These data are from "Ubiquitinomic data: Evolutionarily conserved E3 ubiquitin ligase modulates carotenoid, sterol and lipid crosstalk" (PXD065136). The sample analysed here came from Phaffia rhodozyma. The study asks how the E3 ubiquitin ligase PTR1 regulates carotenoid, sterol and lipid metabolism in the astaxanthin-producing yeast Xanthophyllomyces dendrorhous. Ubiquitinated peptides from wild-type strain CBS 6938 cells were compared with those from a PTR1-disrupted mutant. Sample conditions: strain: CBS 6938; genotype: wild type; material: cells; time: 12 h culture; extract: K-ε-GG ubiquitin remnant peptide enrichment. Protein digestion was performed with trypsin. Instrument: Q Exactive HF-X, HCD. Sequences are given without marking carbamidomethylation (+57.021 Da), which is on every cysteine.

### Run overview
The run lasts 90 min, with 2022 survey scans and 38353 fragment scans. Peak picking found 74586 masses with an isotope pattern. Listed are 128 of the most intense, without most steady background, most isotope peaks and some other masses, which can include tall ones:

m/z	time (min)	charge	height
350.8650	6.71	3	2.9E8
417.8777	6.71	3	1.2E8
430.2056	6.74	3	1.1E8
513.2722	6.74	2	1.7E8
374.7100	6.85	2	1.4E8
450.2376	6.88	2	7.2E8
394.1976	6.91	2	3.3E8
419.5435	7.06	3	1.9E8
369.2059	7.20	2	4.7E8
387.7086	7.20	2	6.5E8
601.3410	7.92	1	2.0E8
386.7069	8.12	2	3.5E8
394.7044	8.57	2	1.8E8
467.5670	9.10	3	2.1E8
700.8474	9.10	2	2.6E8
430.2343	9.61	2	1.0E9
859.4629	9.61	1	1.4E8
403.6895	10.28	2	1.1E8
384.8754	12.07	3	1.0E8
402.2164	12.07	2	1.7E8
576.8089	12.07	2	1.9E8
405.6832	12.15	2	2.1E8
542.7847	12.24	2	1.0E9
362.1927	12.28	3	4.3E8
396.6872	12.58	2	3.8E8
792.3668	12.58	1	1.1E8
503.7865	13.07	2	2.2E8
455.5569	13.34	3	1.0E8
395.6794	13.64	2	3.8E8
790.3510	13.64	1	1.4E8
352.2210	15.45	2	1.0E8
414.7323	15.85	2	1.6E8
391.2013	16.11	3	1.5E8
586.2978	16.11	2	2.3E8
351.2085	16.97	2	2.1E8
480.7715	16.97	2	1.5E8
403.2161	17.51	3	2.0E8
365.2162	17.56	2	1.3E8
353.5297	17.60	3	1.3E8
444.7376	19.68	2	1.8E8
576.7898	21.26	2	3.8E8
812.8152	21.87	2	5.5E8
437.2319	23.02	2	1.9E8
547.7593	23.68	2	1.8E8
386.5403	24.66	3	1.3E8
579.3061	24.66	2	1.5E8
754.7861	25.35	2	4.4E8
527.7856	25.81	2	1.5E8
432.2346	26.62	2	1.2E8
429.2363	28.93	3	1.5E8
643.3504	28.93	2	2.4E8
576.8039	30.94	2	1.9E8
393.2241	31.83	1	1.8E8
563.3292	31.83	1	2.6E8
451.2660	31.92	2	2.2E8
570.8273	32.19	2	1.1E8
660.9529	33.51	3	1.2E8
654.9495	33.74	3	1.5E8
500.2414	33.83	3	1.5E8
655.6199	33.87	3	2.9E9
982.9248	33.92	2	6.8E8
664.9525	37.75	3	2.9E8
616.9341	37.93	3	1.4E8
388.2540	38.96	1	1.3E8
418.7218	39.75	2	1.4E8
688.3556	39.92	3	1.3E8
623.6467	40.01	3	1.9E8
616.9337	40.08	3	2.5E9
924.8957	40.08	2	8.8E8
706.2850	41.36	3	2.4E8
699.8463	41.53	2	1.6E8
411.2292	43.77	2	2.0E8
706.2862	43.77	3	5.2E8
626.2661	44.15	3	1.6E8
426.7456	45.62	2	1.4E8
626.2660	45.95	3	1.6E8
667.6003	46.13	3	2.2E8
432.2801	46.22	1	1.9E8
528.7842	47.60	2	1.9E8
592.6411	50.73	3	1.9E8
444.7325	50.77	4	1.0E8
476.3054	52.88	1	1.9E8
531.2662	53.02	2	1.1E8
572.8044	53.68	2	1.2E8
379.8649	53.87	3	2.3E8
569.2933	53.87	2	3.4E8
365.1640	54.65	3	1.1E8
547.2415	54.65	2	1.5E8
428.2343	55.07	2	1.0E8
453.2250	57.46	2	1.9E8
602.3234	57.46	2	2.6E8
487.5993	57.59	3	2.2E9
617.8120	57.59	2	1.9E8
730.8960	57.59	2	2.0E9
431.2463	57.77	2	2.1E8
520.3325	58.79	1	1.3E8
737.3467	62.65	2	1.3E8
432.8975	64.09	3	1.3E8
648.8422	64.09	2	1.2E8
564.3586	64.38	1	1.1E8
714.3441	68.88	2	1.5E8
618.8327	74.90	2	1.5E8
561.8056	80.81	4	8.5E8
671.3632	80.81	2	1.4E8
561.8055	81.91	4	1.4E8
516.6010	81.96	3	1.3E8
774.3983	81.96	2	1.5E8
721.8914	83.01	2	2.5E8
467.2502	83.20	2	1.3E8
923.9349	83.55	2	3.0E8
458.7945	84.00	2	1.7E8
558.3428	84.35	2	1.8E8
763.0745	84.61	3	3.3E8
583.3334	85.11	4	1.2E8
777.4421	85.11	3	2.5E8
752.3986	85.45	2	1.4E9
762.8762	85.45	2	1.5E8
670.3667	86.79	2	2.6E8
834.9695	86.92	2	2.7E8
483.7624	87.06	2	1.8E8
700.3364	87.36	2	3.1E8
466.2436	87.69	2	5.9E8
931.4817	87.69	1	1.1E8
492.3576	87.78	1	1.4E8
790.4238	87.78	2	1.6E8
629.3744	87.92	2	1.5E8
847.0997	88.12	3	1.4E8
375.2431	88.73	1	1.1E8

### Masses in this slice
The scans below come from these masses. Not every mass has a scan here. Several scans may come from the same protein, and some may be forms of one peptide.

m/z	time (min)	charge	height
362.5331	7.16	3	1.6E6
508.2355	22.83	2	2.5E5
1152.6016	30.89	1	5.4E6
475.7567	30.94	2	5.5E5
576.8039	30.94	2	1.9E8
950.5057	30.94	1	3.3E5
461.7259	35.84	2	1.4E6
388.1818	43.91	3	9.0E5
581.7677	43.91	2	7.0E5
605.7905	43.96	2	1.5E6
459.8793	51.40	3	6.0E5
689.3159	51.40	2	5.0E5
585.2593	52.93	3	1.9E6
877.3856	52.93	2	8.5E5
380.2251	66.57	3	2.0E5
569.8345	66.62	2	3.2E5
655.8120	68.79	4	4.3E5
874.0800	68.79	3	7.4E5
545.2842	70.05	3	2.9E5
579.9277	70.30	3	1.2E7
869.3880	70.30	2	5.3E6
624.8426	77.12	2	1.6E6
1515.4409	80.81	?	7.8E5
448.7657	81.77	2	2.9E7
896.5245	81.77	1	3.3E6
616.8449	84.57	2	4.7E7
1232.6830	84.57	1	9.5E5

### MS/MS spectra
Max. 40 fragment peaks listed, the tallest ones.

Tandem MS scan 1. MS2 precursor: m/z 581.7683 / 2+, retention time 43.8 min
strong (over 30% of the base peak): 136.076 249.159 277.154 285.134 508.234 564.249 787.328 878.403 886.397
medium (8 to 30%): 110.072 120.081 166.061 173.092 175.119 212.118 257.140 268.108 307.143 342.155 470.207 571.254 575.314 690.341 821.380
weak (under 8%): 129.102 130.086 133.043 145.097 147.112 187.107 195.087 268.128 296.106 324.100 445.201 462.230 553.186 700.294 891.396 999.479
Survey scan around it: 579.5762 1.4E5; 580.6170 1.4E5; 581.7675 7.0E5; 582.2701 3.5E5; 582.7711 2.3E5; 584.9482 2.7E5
Peak identities: 175.119: y1 +R; 462.230: y4 +TAD; 575.314: y5 +I; 690.341: y6 +D; 821.380: y7 +M; 878.403: y8 +G; 508.234: y9++ +H; 285.134: b2 +FH; 342.155: b3 +G; 445.201: y4-NH3; 257.140: a2; 145.097: internal TA-CO; 173.092: internal TA; 195.087: internal HG; 110.072: imm. H; 120.081: imm. F
Best match: FHGMDITADR
How sure: very high
Also possible: none found
Source protein: Small ribosomal subunit protein eS1 (RPS1, A0A0F7SNW6, Phaffia rhodozyma)

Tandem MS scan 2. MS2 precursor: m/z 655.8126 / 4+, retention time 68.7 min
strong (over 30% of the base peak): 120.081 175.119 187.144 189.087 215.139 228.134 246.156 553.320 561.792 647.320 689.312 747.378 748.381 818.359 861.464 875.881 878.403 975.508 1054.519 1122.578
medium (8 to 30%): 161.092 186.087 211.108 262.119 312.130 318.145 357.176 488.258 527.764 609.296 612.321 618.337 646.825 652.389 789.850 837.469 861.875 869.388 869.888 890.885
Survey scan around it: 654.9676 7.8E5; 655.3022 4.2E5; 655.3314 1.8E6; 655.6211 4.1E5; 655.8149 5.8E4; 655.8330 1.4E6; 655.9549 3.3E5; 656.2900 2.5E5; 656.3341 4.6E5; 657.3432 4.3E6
Peak identities: 175.119: y1 +R; 878.403: y8; 689.312: y12++; 869.388: y15++ +SCL; 228.134: b2 +VQ; 357.176: b3 +E; 211.108: b2-NH3; 120.081: imm. F; 869.888: y15++ isotope
Best match: VQEVQGK[GG]SCLTNFHGMDITADR
How sure: high
Also possible: none found
Source protein: Small ribosomal subunit protein eS1 (RPS1, A0A0F7SNW6, Phaffia rhodozyma)
Likely interfering peptide: GGAGSGGGSCYGCGQVGHLAR (3+, m/z 655.62): 186.087: b3; 246.156: y2; 553.320: y5; 652.389: y6; 837.469: y8; 1054.519: y10

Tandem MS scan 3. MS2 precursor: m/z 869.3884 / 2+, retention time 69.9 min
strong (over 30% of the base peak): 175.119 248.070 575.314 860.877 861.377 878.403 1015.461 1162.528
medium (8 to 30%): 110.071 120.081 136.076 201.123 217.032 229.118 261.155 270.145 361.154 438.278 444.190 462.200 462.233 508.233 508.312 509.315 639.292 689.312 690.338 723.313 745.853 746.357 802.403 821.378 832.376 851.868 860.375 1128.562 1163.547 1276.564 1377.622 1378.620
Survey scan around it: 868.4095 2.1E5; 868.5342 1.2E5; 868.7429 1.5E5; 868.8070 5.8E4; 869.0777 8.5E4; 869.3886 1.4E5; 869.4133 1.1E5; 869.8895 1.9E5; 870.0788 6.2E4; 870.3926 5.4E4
Against scan 1, this peptide measures about 575.24 Da heavier. Recurring here: scan 1's y1, y4, y5, y6, y7, y8 and y9++. Moved by the same mass: that scan's b2 to 860.375 (b7 here).
Peak identities: 175.119: y1 +R; 462.233: y4 +TAD; 575.314: y5 +I; 690.338: y6 +D; 821.378: y7 +M; 878.403: y8 +G; 1015.461: y9 +H; 508.233: y9++; 1162.528: y10 +F; 1377.622: y12 +TN; 745.853: y13++ +L; 248.070: b2 +SC; 361.154: b3 +L; 462.200: b4 +T; 723.313: b6 +NF; 860.375: b7 +H; 861.377: y8-NH3; 444.190: b4-H2O; 832.376: a7; 860.877: parent-NH3++; 201.123: internal DI-CO; 229.118: internal DI; 110.071: imm. H; 120.081: imm. F; 746.357: y13++ isotope; 1378.620: y12 isotope
Best match: SCLTNFHGMDITADR
How sure: very high
Also possible: none found
Source protein: Small ribosomal subunit protein eS1 (RPS1, A0A0F7SNW6, Phaffia rhodozyma)

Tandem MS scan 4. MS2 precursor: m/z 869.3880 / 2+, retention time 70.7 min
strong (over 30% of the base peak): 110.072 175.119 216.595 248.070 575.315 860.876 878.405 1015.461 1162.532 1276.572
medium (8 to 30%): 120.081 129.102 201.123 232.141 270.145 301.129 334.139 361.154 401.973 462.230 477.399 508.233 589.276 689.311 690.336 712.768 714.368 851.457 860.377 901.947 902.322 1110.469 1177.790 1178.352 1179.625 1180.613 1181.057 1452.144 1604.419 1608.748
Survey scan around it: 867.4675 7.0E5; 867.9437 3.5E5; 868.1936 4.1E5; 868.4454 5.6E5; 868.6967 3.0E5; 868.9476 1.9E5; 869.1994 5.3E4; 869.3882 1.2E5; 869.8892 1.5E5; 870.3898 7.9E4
The same precursor as scan 3. Shared peaks include scan 3's y1, y4, y5, y6, y8, y9, y9++ and y10.
Peak identities: 175.119: y1 +R; 462.230: y4 +TAD; 575.315: y5 +I; 690.336: y6 +D; 878.405: y8 +GM; 1015.461: y9 +H; 508.233: y9++; 1162.532: y10 +F; 1276.572: y11 +N; 248.070: b2 +SC; 361.154: b3 +L; 860.377: b7; 860.876: parent-NH3++; 110.072: imm. H; 120.081: imm. F
Best match: SCLTNFHGMDITADR
How sure: very high
Also possible: none found
Source protein: Small ribosomal subunit protein eS1 (RPS1, A0A0F7SNW6, Phaffia rhodozyma)

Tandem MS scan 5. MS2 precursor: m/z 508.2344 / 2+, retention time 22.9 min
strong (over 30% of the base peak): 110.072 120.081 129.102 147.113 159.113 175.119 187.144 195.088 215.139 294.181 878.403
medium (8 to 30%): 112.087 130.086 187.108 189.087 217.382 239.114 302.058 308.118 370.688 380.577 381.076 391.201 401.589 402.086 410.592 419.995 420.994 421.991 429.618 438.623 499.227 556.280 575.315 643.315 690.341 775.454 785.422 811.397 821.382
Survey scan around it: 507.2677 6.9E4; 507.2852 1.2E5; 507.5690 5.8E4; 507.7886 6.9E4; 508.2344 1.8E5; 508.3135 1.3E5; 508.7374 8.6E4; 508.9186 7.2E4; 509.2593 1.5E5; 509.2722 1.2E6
Relative to scan 1, this peptide measures about 147.07 Da lighter. Shared peaks include that scan's y1, y5, y6, y7 and y8. Shifted by that mass: that scan's b3 to 195.088 (b2 here).
Peak identities: 175.119: y1 +R; 575.315: y5; 690.341: y6 +D; 821.382: y7 +M; 878.403: y8 +G; 195.088: b2 +HG; 308.118: b3-H2O; 499.227: parent-H2O++; 110.072: imm. H; 112.087: imm. R-NH3
Best match: HGMDITADR
How sure: very high
Also possible: none found
Source protein: Small ribosomal subunit protein eS1 (RPS1, A0A0F7SNW6, Phaffia rhodozyma)

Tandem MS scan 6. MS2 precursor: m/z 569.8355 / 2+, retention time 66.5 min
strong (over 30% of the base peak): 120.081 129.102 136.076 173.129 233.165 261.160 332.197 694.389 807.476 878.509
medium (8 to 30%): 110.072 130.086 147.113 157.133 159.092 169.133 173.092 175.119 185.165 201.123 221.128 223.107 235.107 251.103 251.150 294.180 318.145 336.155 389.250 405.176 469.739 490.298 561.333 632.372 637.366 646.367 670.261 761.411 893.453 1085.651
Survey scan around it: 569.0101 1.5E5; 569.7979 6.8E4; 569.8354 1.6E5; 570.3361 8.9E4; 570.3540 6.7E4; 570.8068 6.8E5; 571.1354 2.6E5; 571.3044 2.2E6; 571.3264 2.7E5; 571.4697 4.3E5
Peak identities: 147.113: y1 +K; 389.250: y2 +K[GG]; 490.298: y3 +T; 637.366: y4 +F; 694.389: y5 +G; 807.476: y6 +I; 878.509: y7 +A; 261.160: b2 +LF; 332.197: b3 +A; 129.102: y1-H2O; 130.086: y1-NH3; 233.165: a2; 120.081: imm. F
Best match: LFAIGFTK[GG]K
How sure: very high
Also possible: none found
Source protein: Small ribosomal subunit protein eS1 (RPS1, A0A0F7SNW6, Phaffia rhodozyma)

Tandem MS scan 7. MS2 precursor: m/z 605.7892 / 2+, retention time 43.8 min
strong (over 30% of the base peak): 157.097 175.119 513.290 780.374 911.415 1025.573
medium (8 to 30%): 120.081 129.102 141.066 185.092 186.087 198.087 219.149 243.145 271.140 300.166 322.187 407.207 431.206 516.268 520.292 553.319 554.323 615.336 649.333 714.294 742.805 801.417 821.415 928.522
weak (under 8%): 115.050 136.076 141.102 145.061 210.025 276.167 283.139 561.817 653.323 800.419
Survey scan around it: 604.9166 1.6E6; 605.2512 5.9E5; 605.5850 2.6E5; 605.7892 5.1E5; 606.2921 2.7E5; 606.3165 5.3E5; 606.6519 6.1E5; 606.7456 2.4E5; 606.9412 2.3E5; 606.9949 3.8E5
Peak identities: 175.119: y1 +R; 276.167: y2 +T; 407.207: y3 +M; 520.292: y4 +I; 649.333: y5 +E; 780.374: y6 +M; 911.415: y7 +M; 300.166: b2 +GK[GG]; 431.206: b3 +M; 283.139: b2-NH3
Best match: GK[GG]MMEIMTR
How sure: very high
Also possible: none found
Source protein: Small ribosomal subunit protein eS1 (RPS1, A0A0F7SNW6, Phaffia rhodozyma)

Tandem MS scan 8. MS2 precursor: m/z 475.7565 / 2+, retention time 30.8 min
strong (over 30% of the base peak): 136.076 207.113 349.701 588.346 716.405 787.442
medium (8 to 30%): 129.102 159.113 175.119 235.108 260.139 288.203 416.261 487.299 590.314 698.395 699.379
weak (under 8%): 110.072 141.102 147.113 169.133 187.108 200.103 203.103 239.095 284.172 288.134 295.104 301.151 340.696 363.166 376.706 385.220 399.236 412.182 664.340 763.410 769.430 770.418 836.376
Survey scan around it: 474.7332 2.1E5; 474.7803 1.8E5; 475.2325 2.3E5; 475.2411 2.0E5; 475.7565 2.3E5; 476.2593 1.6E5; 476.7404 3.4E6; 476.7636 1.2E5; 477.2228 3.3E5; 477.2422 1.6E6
Peak identities: 175.119: y1 +R; 288.203: y2 +I; 416.261: y3 +Q; 487.299: y4 +A; 588.346: y5 +T; 716.405: y6 +Q; 787.442: y7 +A; 235.108: b2 +YA; 363.166: b3 +Q; 399.236: y3-NH3; 698.395: y6-H2O; 699.379: y6-NH3; 349.701: y6-H2O++; 769.430: y7-H2O; 770.418: y7-NH3; 385.220: y7-H2O++; 207.113: a2; 200.103: internal AQ; 301.151: internal AQT; 136.076: imm. Y
Best match: YAQTAQIR
How sure: very high
Also possible: none found
Source protein: Small ribosomal subunit protein eS1 (RPS1, A0A0F7SNW6, Phaffia rhodozyma)

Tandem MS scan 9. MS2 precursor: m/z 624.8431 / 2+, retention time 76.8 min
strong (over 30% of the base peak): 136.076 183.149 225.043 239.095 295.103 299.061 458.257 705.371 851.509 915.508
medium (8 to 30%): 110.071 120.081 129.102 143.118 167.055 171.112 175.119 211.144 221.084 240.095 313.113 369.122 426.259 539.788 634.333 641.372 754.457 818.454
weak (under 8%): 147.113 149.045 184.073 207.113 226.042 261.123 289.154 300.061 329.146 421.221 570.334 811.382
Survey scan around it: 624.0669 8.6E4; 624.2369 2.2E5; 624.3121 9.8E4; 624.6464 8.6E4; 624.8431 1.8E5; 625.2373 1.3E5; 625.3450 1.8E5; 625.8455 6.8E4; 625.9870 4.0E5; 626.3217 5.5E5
Peak identities: 175.119: y1 +R; 421.221: y3 +M[Oxidation]V; 634.333: y5 +NV; 705.371: y6 +A; 818.454: y7 +L; 915.508: y8 +P; 458.257: y8++; 539.788: y9++ +Y; 171.112: b2 +GI; 570.334: y5-CH4SO; 641.372: y6-CH4SO; 754.457: y7-CH4SO; 851.509: y8-CH4SO; 426.259: y8-CH4SO++; 143.118: a2; 136.076: imm. Y
Best match: GIYPLANVM[Oxidation]VR
How sure: very high
Also possible: none found
Source protein: Small ribosomal subunit protein eS1 (RPS1, A0A0F7SNW6, Phaffia rhodozyma)

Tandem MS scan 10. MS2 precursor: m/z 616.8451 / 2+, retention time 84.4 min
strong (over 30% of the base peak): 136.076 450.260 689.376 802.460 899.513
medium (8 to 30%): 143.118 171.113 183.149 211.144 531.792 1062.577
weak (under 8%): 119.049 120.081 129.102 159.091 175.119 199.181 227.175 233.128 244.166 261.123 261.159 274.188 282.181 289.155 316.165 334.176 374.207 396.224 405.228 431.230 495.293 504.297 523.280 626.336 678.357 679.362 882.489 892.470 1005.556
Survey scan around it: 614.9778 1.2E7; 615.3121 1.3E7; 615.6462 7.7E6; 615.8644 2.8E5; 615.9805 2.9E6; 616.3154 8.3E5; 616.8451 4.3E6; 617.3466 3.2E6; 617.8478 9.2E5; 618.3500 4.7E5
Relative to scan 9, this peptide measures about 16.00 Da lighter. Recurring here: scan 9's b2 and y1. Moved by the same mass, divided by the ion's charge: that scan's y3 to 405.228, y6 to 689.376, y7 to 802.460, y8 to 899.513, y8++ to 450.260.
Peak identities: 175.119: y1 +R; 274.188: y2 +V; 405.228: y3 +M; 504.297: y4 +V; 689.376: y6 +AN; 802.460: y7 +L; 899.513: y8 +P; 450.260: y8++; 1062.577: y9 +Y; 531.792: y9++; 171.113: b2 +GI; 334.176: b3 +Y; 431.230: b4 +P; 882.489: y8-NH3; 523.280: y9-NH3++; 316.165: b3-H2O; 143.118: a2; 183.149: internal PL-CO; 211.144: internal PL; 233.128: internal YP-CO; 261.123: internal YP; 282.181: internal PLA; 374.207: internal IYP; 396.224: internal PLAN; 495.293: internal PLANV; 626.336: internal PLANVM; 136.076: imm. Y
Best match: GIYPLANVMVR
How sure: very high
Also possible: none found
Source protein: Small ribosomal subunit protein eS1 (RPS1, A0A0F7SNW6, Phaffia rhodozyma)

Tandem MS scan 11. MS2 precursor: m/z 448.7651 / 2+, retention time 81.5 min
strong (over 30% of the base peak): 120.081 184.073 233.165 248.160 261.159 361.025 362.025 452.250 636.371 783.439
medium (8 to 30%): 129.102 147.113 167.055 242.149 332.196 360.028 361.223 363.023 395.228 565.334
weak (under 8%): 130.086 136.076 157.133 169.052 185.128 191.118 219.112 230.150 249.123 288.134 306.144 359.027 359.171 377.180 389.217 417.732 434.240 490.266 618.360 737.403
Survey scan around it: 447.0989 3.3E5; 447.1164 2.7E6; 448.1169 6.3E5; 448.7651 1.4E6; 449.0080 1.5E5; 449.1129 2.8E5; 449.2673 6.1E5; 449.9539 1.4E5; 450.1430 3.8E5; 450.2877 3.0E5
Relative to scan 6, the neutral mass is about 242.14 Da lighter. The peaks in common include scan 6's b2, b3 and y1. Moved by the same mass: that scan's y3 to 248.160 (y2 here), y4 to 395.228 (y3 here), y5 to 452.250 (y4 here), y6 to 565.334 (y5 here), y7 to 636.371 (y6 here).
Peak identities: 147.113: y1 +K; 248.160: y2 +T; 395.228: y3 +F; 452.250: y4 +G; 565.334: y5 +I; 636.371: y6 +A; 783.439: y7 +F; 261.159: b2 +LF; 332.196: b3 +A; 129.102: y1-H2O; 130.086: y1-NH3; 230.150: y2-H2O; 434.240: y4-H2O; 618.360: y6-H2O; 233.165: a2; 157.133: internal AI-CO; 185.128: internal AI; 191.118: internal FA-CO; 219.112: internal FA; 242.149: internal AIG; 249.123: internal FT; 288.134: internal GFT-H2O; 306.144: internal GFT; 389.217: internal FAIG; 120.081: imm. F
Best match: LFAIGFTK
How sure: very high
Also possible: none found
Source protein: Small ribosomal subunit protein eS1 (RPS1, A0A0F7SNW6, Phaffia rhodozyma)

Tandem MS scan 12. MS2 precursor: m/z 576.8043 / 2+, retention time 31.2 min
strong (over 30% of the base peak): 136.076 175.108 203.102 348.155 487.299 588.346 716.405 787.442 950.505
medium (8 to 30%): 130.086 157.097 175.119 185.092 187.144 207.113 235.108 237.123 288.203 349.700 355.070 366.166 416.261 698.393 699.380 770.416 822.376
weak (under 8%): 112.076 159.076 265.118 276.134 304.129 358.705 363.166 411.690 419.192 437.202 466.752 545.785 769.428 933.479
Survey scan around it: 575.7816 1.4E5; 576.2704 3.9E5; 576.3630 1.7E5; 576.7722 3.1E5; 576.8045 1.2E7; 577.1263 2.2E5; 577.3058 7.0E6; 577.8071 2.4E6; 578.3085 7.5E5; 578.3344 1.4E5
Compared with scan 8, this peptide measures about 202.10 Da heavier. The two peak together, so the shorter may have broken off the longer in the ion source. The peaks in common include that scan's y1, y2, y3, y4, y5, y6 and y7. Shifted by that mass: that scan's b2 to 437.202 (b4 here).
Peak identities: 175.119: y1 +R; 288.203: y2 +I; 416.261: y3 +Q; 487.299: y4 +A; 588.346: y5 +T; 716.405: y6 +Q; 358.705: y6++; 787.442: y7 +A; 950.505: y8 +Y; 203.102: b2 +TT; 366.166: b3 +Y; 437.202: b4 +A; 698.393: y6-H2O; 699.380: y6-NH3; 349.700: y6-H2O++; 769.428: y7-H2O; 770.416: y7-NH3; 933.479: y8-NH3; 466.752: y8-H2O++; 185.092: b2-H2O; 348.155: b3-H2O; 419.192: b4-H2O; 175.108: a2; 207.113: internal YA-CO; 235.108: internal YA; 237.123: internal TY-CO; 265.118: internal TY; 363.166: internal YAQ; 136.076: imm. Y
Best match: TTYAQTAQIR
How sure: very high
Also possible: none found
Source protein: Small ribosomal subunit protein eS1 (RPS1, A0A0F7SNW6, Phaffia rhodozyma)

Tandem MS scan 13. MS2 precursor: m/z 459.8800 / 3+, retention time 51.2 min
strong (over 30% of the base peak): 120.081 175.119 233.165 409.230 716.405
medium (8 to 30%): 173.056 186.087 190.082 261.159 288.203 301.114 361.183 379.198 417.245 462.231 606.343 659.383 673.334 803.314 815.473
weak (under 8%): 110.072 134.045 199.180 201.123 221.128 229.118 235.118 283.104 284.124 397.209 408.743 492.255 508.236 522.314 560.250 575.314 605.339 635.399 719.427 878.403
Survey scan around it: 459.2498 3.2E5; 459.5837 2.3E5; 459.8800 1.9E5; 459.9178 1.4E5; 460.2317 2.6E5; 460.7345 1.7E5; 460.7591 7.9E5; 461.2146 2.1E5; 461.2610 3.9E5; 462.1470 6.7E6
Relative to scan 1, this peptide measures about 215.10 Da heavier. Shared peaks include scan 1's y1, y4, y5, y8 and y9++.
Peak identities: 175.119: y1 +R; 361.183: y3 +AD; 462.231: y4 +T; 575.314: y5 +I; 878.403: y8 +GMD; 508.236: y9++ +H; 803.314: b7; 110.072: imm. H; 120.081: imm. F
Best match: TNFHGMDITADR
How sure: very high
Also possible: none found
Source protein: Small ribosomal subunit protein eS1 (RPS1, A0A0F7SNW6, Phaffia rhodozyma)

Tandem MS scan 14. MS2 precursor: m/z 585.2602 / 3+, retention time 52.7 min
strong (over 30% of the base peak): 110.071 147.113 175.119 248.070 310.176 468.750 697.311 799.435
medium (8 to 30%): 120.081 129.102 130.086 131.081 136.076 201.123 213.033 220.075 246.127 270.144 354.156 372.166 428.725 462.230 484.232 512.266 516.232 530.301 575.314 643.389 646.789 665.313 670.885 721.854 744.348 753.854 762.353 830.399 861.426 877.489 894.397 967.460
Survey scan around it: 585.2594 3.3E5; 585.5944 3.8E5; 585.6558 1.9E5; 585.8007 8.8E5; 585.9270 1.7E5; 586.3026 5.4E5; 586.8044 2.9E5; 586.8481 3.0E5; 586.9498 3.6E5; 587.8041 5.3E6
Compared with scan 3, the neutral mass is about 16.00 Da heavier. Recurring here: scan 3's b2, y1, y4 and y5. Shifted by that mass, divided by the ion's charge: that scan's y8 to 894.397, y9++ to 516.232, y13++ to 753.854.
Peak identities: 175.119: y1 +R; 462.230: y4 +TAD; 575.314: y5 +I; 894.397: y8 +GM[Oxidation]D; 516.232: y9++ +H; 646.789: y11++ +NF; 753.854: y13++ +LT; 248.070: b2 +SC; 830.399: y8-CH4SO; 967.460: y9-CH4SO; 484.232: y9-CH4SO++; 721.854: y13-CH4SO++; 220.075: a2; 110.071: imm. H; 120.081: imm. F
Best match: SCLTNFHGM[Oxidation]DITADR
How sure: very high
Also possible: none found
Source protein: Small ribosomal subunit protein eS1 (RPS1, A0A0F7SNW6, Phaffia rhodozyma)

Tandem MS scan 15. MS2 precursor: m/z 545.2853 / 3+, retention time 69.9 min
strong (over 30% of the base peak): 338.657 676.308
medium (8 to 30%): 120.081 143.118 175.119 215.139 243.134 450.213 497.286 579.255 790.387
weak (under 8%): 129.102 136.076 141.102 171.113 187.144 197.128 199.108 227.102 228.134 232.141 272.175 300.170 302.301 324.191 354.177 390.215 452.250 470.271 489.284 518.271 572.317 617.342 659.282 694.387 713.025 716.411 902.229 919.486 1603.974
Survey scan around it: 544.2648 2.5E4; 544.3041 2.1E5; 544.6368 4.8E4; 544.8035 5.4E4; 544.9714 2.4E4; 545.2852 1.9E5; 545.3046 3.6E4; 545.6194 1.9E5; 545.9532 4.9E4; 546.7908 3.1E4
Peak identities: 175.119: y1 +R; 232.141: y2 +G; 450.213: y4 +SM; 579.255: y5 +E; 676.308: y6 +P; 338.657: y6++; 243.134: b2 +EL; 659.282: y6-NH3; 324.191: b3-H2O; 452.250: b4-H2O; 694.387: b5-H2O; 215.139: a2; 197.128: internal VP; 199.108: internal PE-CO; 227.102: internal PE; 228.134: internal VQ; 390.215: internal K[GG]F; 470.271: internal VQK[GG]; 489.284: internal K[GG]FV; 518.271: internal QK[GG]F; 617.342: internal VQK[GG]F; 120.081: imm. F
Best match: ELVQK[GG]FVPESMGR
How sure: very high
Also possible: none found
Source protein: Small ribosomal subunit protein eS1 (RPS1, A0A0F7SNW6, Phaffia rhodozyma)

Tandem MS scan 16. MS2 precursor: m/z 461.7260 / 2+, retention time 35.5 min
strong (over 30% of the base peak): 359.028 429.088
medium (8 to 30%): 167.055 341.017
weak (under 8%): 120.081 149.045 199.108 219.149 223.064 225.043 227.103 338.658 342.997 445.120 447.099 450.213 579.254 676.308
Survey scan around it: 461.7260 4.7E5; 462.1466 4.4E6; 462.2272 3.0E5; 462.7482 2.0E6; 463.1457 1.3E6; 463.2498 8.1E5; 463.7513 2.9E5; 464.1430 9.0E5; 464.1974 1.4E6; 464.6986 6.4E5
Against scan 15, this peptide measures about 711.40 Da lighter. The peaks in common include scan 15's y4, y5, y6 and y6++.
Peak identities: 450.213: y4; 579.254: y5 +E; 676.308: y6 +P; 338.658: y6++; 219.149: a2; 120.081: imm. F
Best match: FVPESMGR
How sure: high
Also possible: none found
Source protein: Small ribosomal subunit protein eS1 (RPS1, A0A0F7SNW6, Phaffia rhodozyma)

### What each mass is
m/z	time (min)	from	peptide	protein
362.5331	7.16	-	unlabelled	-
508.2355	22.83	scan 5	HGMDITADR	RPS1
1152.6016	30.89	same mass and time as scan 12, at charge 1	TTYAQTAQIR	RPS1
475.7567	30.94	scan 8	YAQTAQIR	RPS1
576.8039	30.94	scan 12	TTYAQTAQIR	RPS1
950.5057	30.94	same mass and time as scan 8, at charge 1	YAQTAQIR	RPS1
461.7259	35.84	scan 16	FVPESMGR	RPS1
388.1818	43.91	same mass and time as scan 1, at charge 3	FHGMDITADR	RPS1
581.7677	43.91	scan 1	FHGMDITADR	RPS1
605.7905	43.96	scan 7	GK[GG]MMEIMTR	RPS1
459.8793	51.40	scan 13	TNFHGMDITADR	RPS1
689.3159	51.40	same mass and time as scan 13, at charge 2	TNFHGMDITADR	RPS1
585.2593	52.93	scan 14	SCLTNFHGM[Oxidation]DITADR	RPS1
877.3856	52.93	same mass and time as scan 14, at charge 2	SCLTNFHGM[Oxidation]DITADR	RPS1
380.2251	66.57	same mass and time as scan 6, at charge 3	LFAIGFTK[GG]K	RPS1
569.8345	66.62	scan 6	LFAIGFTK[GG]K	RPS1
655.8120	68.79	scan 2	VQEVQGK[GG]SCLTNFHGMDITADR	RPS1
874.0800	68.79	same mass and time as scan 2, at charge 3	VQEVQGK[GG]SCLTNFHGMDITADR	RPS1
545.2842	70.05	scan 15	ELVQK[GG]FVPESMGR	RPS1
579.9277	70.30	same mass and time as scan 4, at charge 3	SCLTNFHGMDITADR	RPS1
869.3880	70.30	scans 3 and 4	SCLTNFHGMDITADR	RPS1
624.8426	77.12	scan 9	GIYPLANVM[Oxidation]VR	RPS1
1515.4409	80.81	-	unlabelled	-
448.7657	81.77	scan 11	LFAIGFTK	RPS1
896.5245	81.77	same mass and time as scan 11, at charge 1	LFAIGFTK	RPS1
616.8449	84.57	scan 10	GIYPLANVMVR	RPS1
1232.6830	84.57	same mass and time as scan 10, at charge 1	GIYPLANVMVR	RPS1

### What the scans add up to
- Scans 1, 2, 3, 4, 5, 6, 7, 8, 9, 10, 11, 12, 13, 14, 15 and 16: 13 peptides of Small ribosomal subunit protein eS1 (RPS1, A0A0F7SNW6, Phaffia rhodozyma). These scans cover residues 88-109, 137-145, 153-162, 166-174, 183-195 and 203-213 of its 258 residues.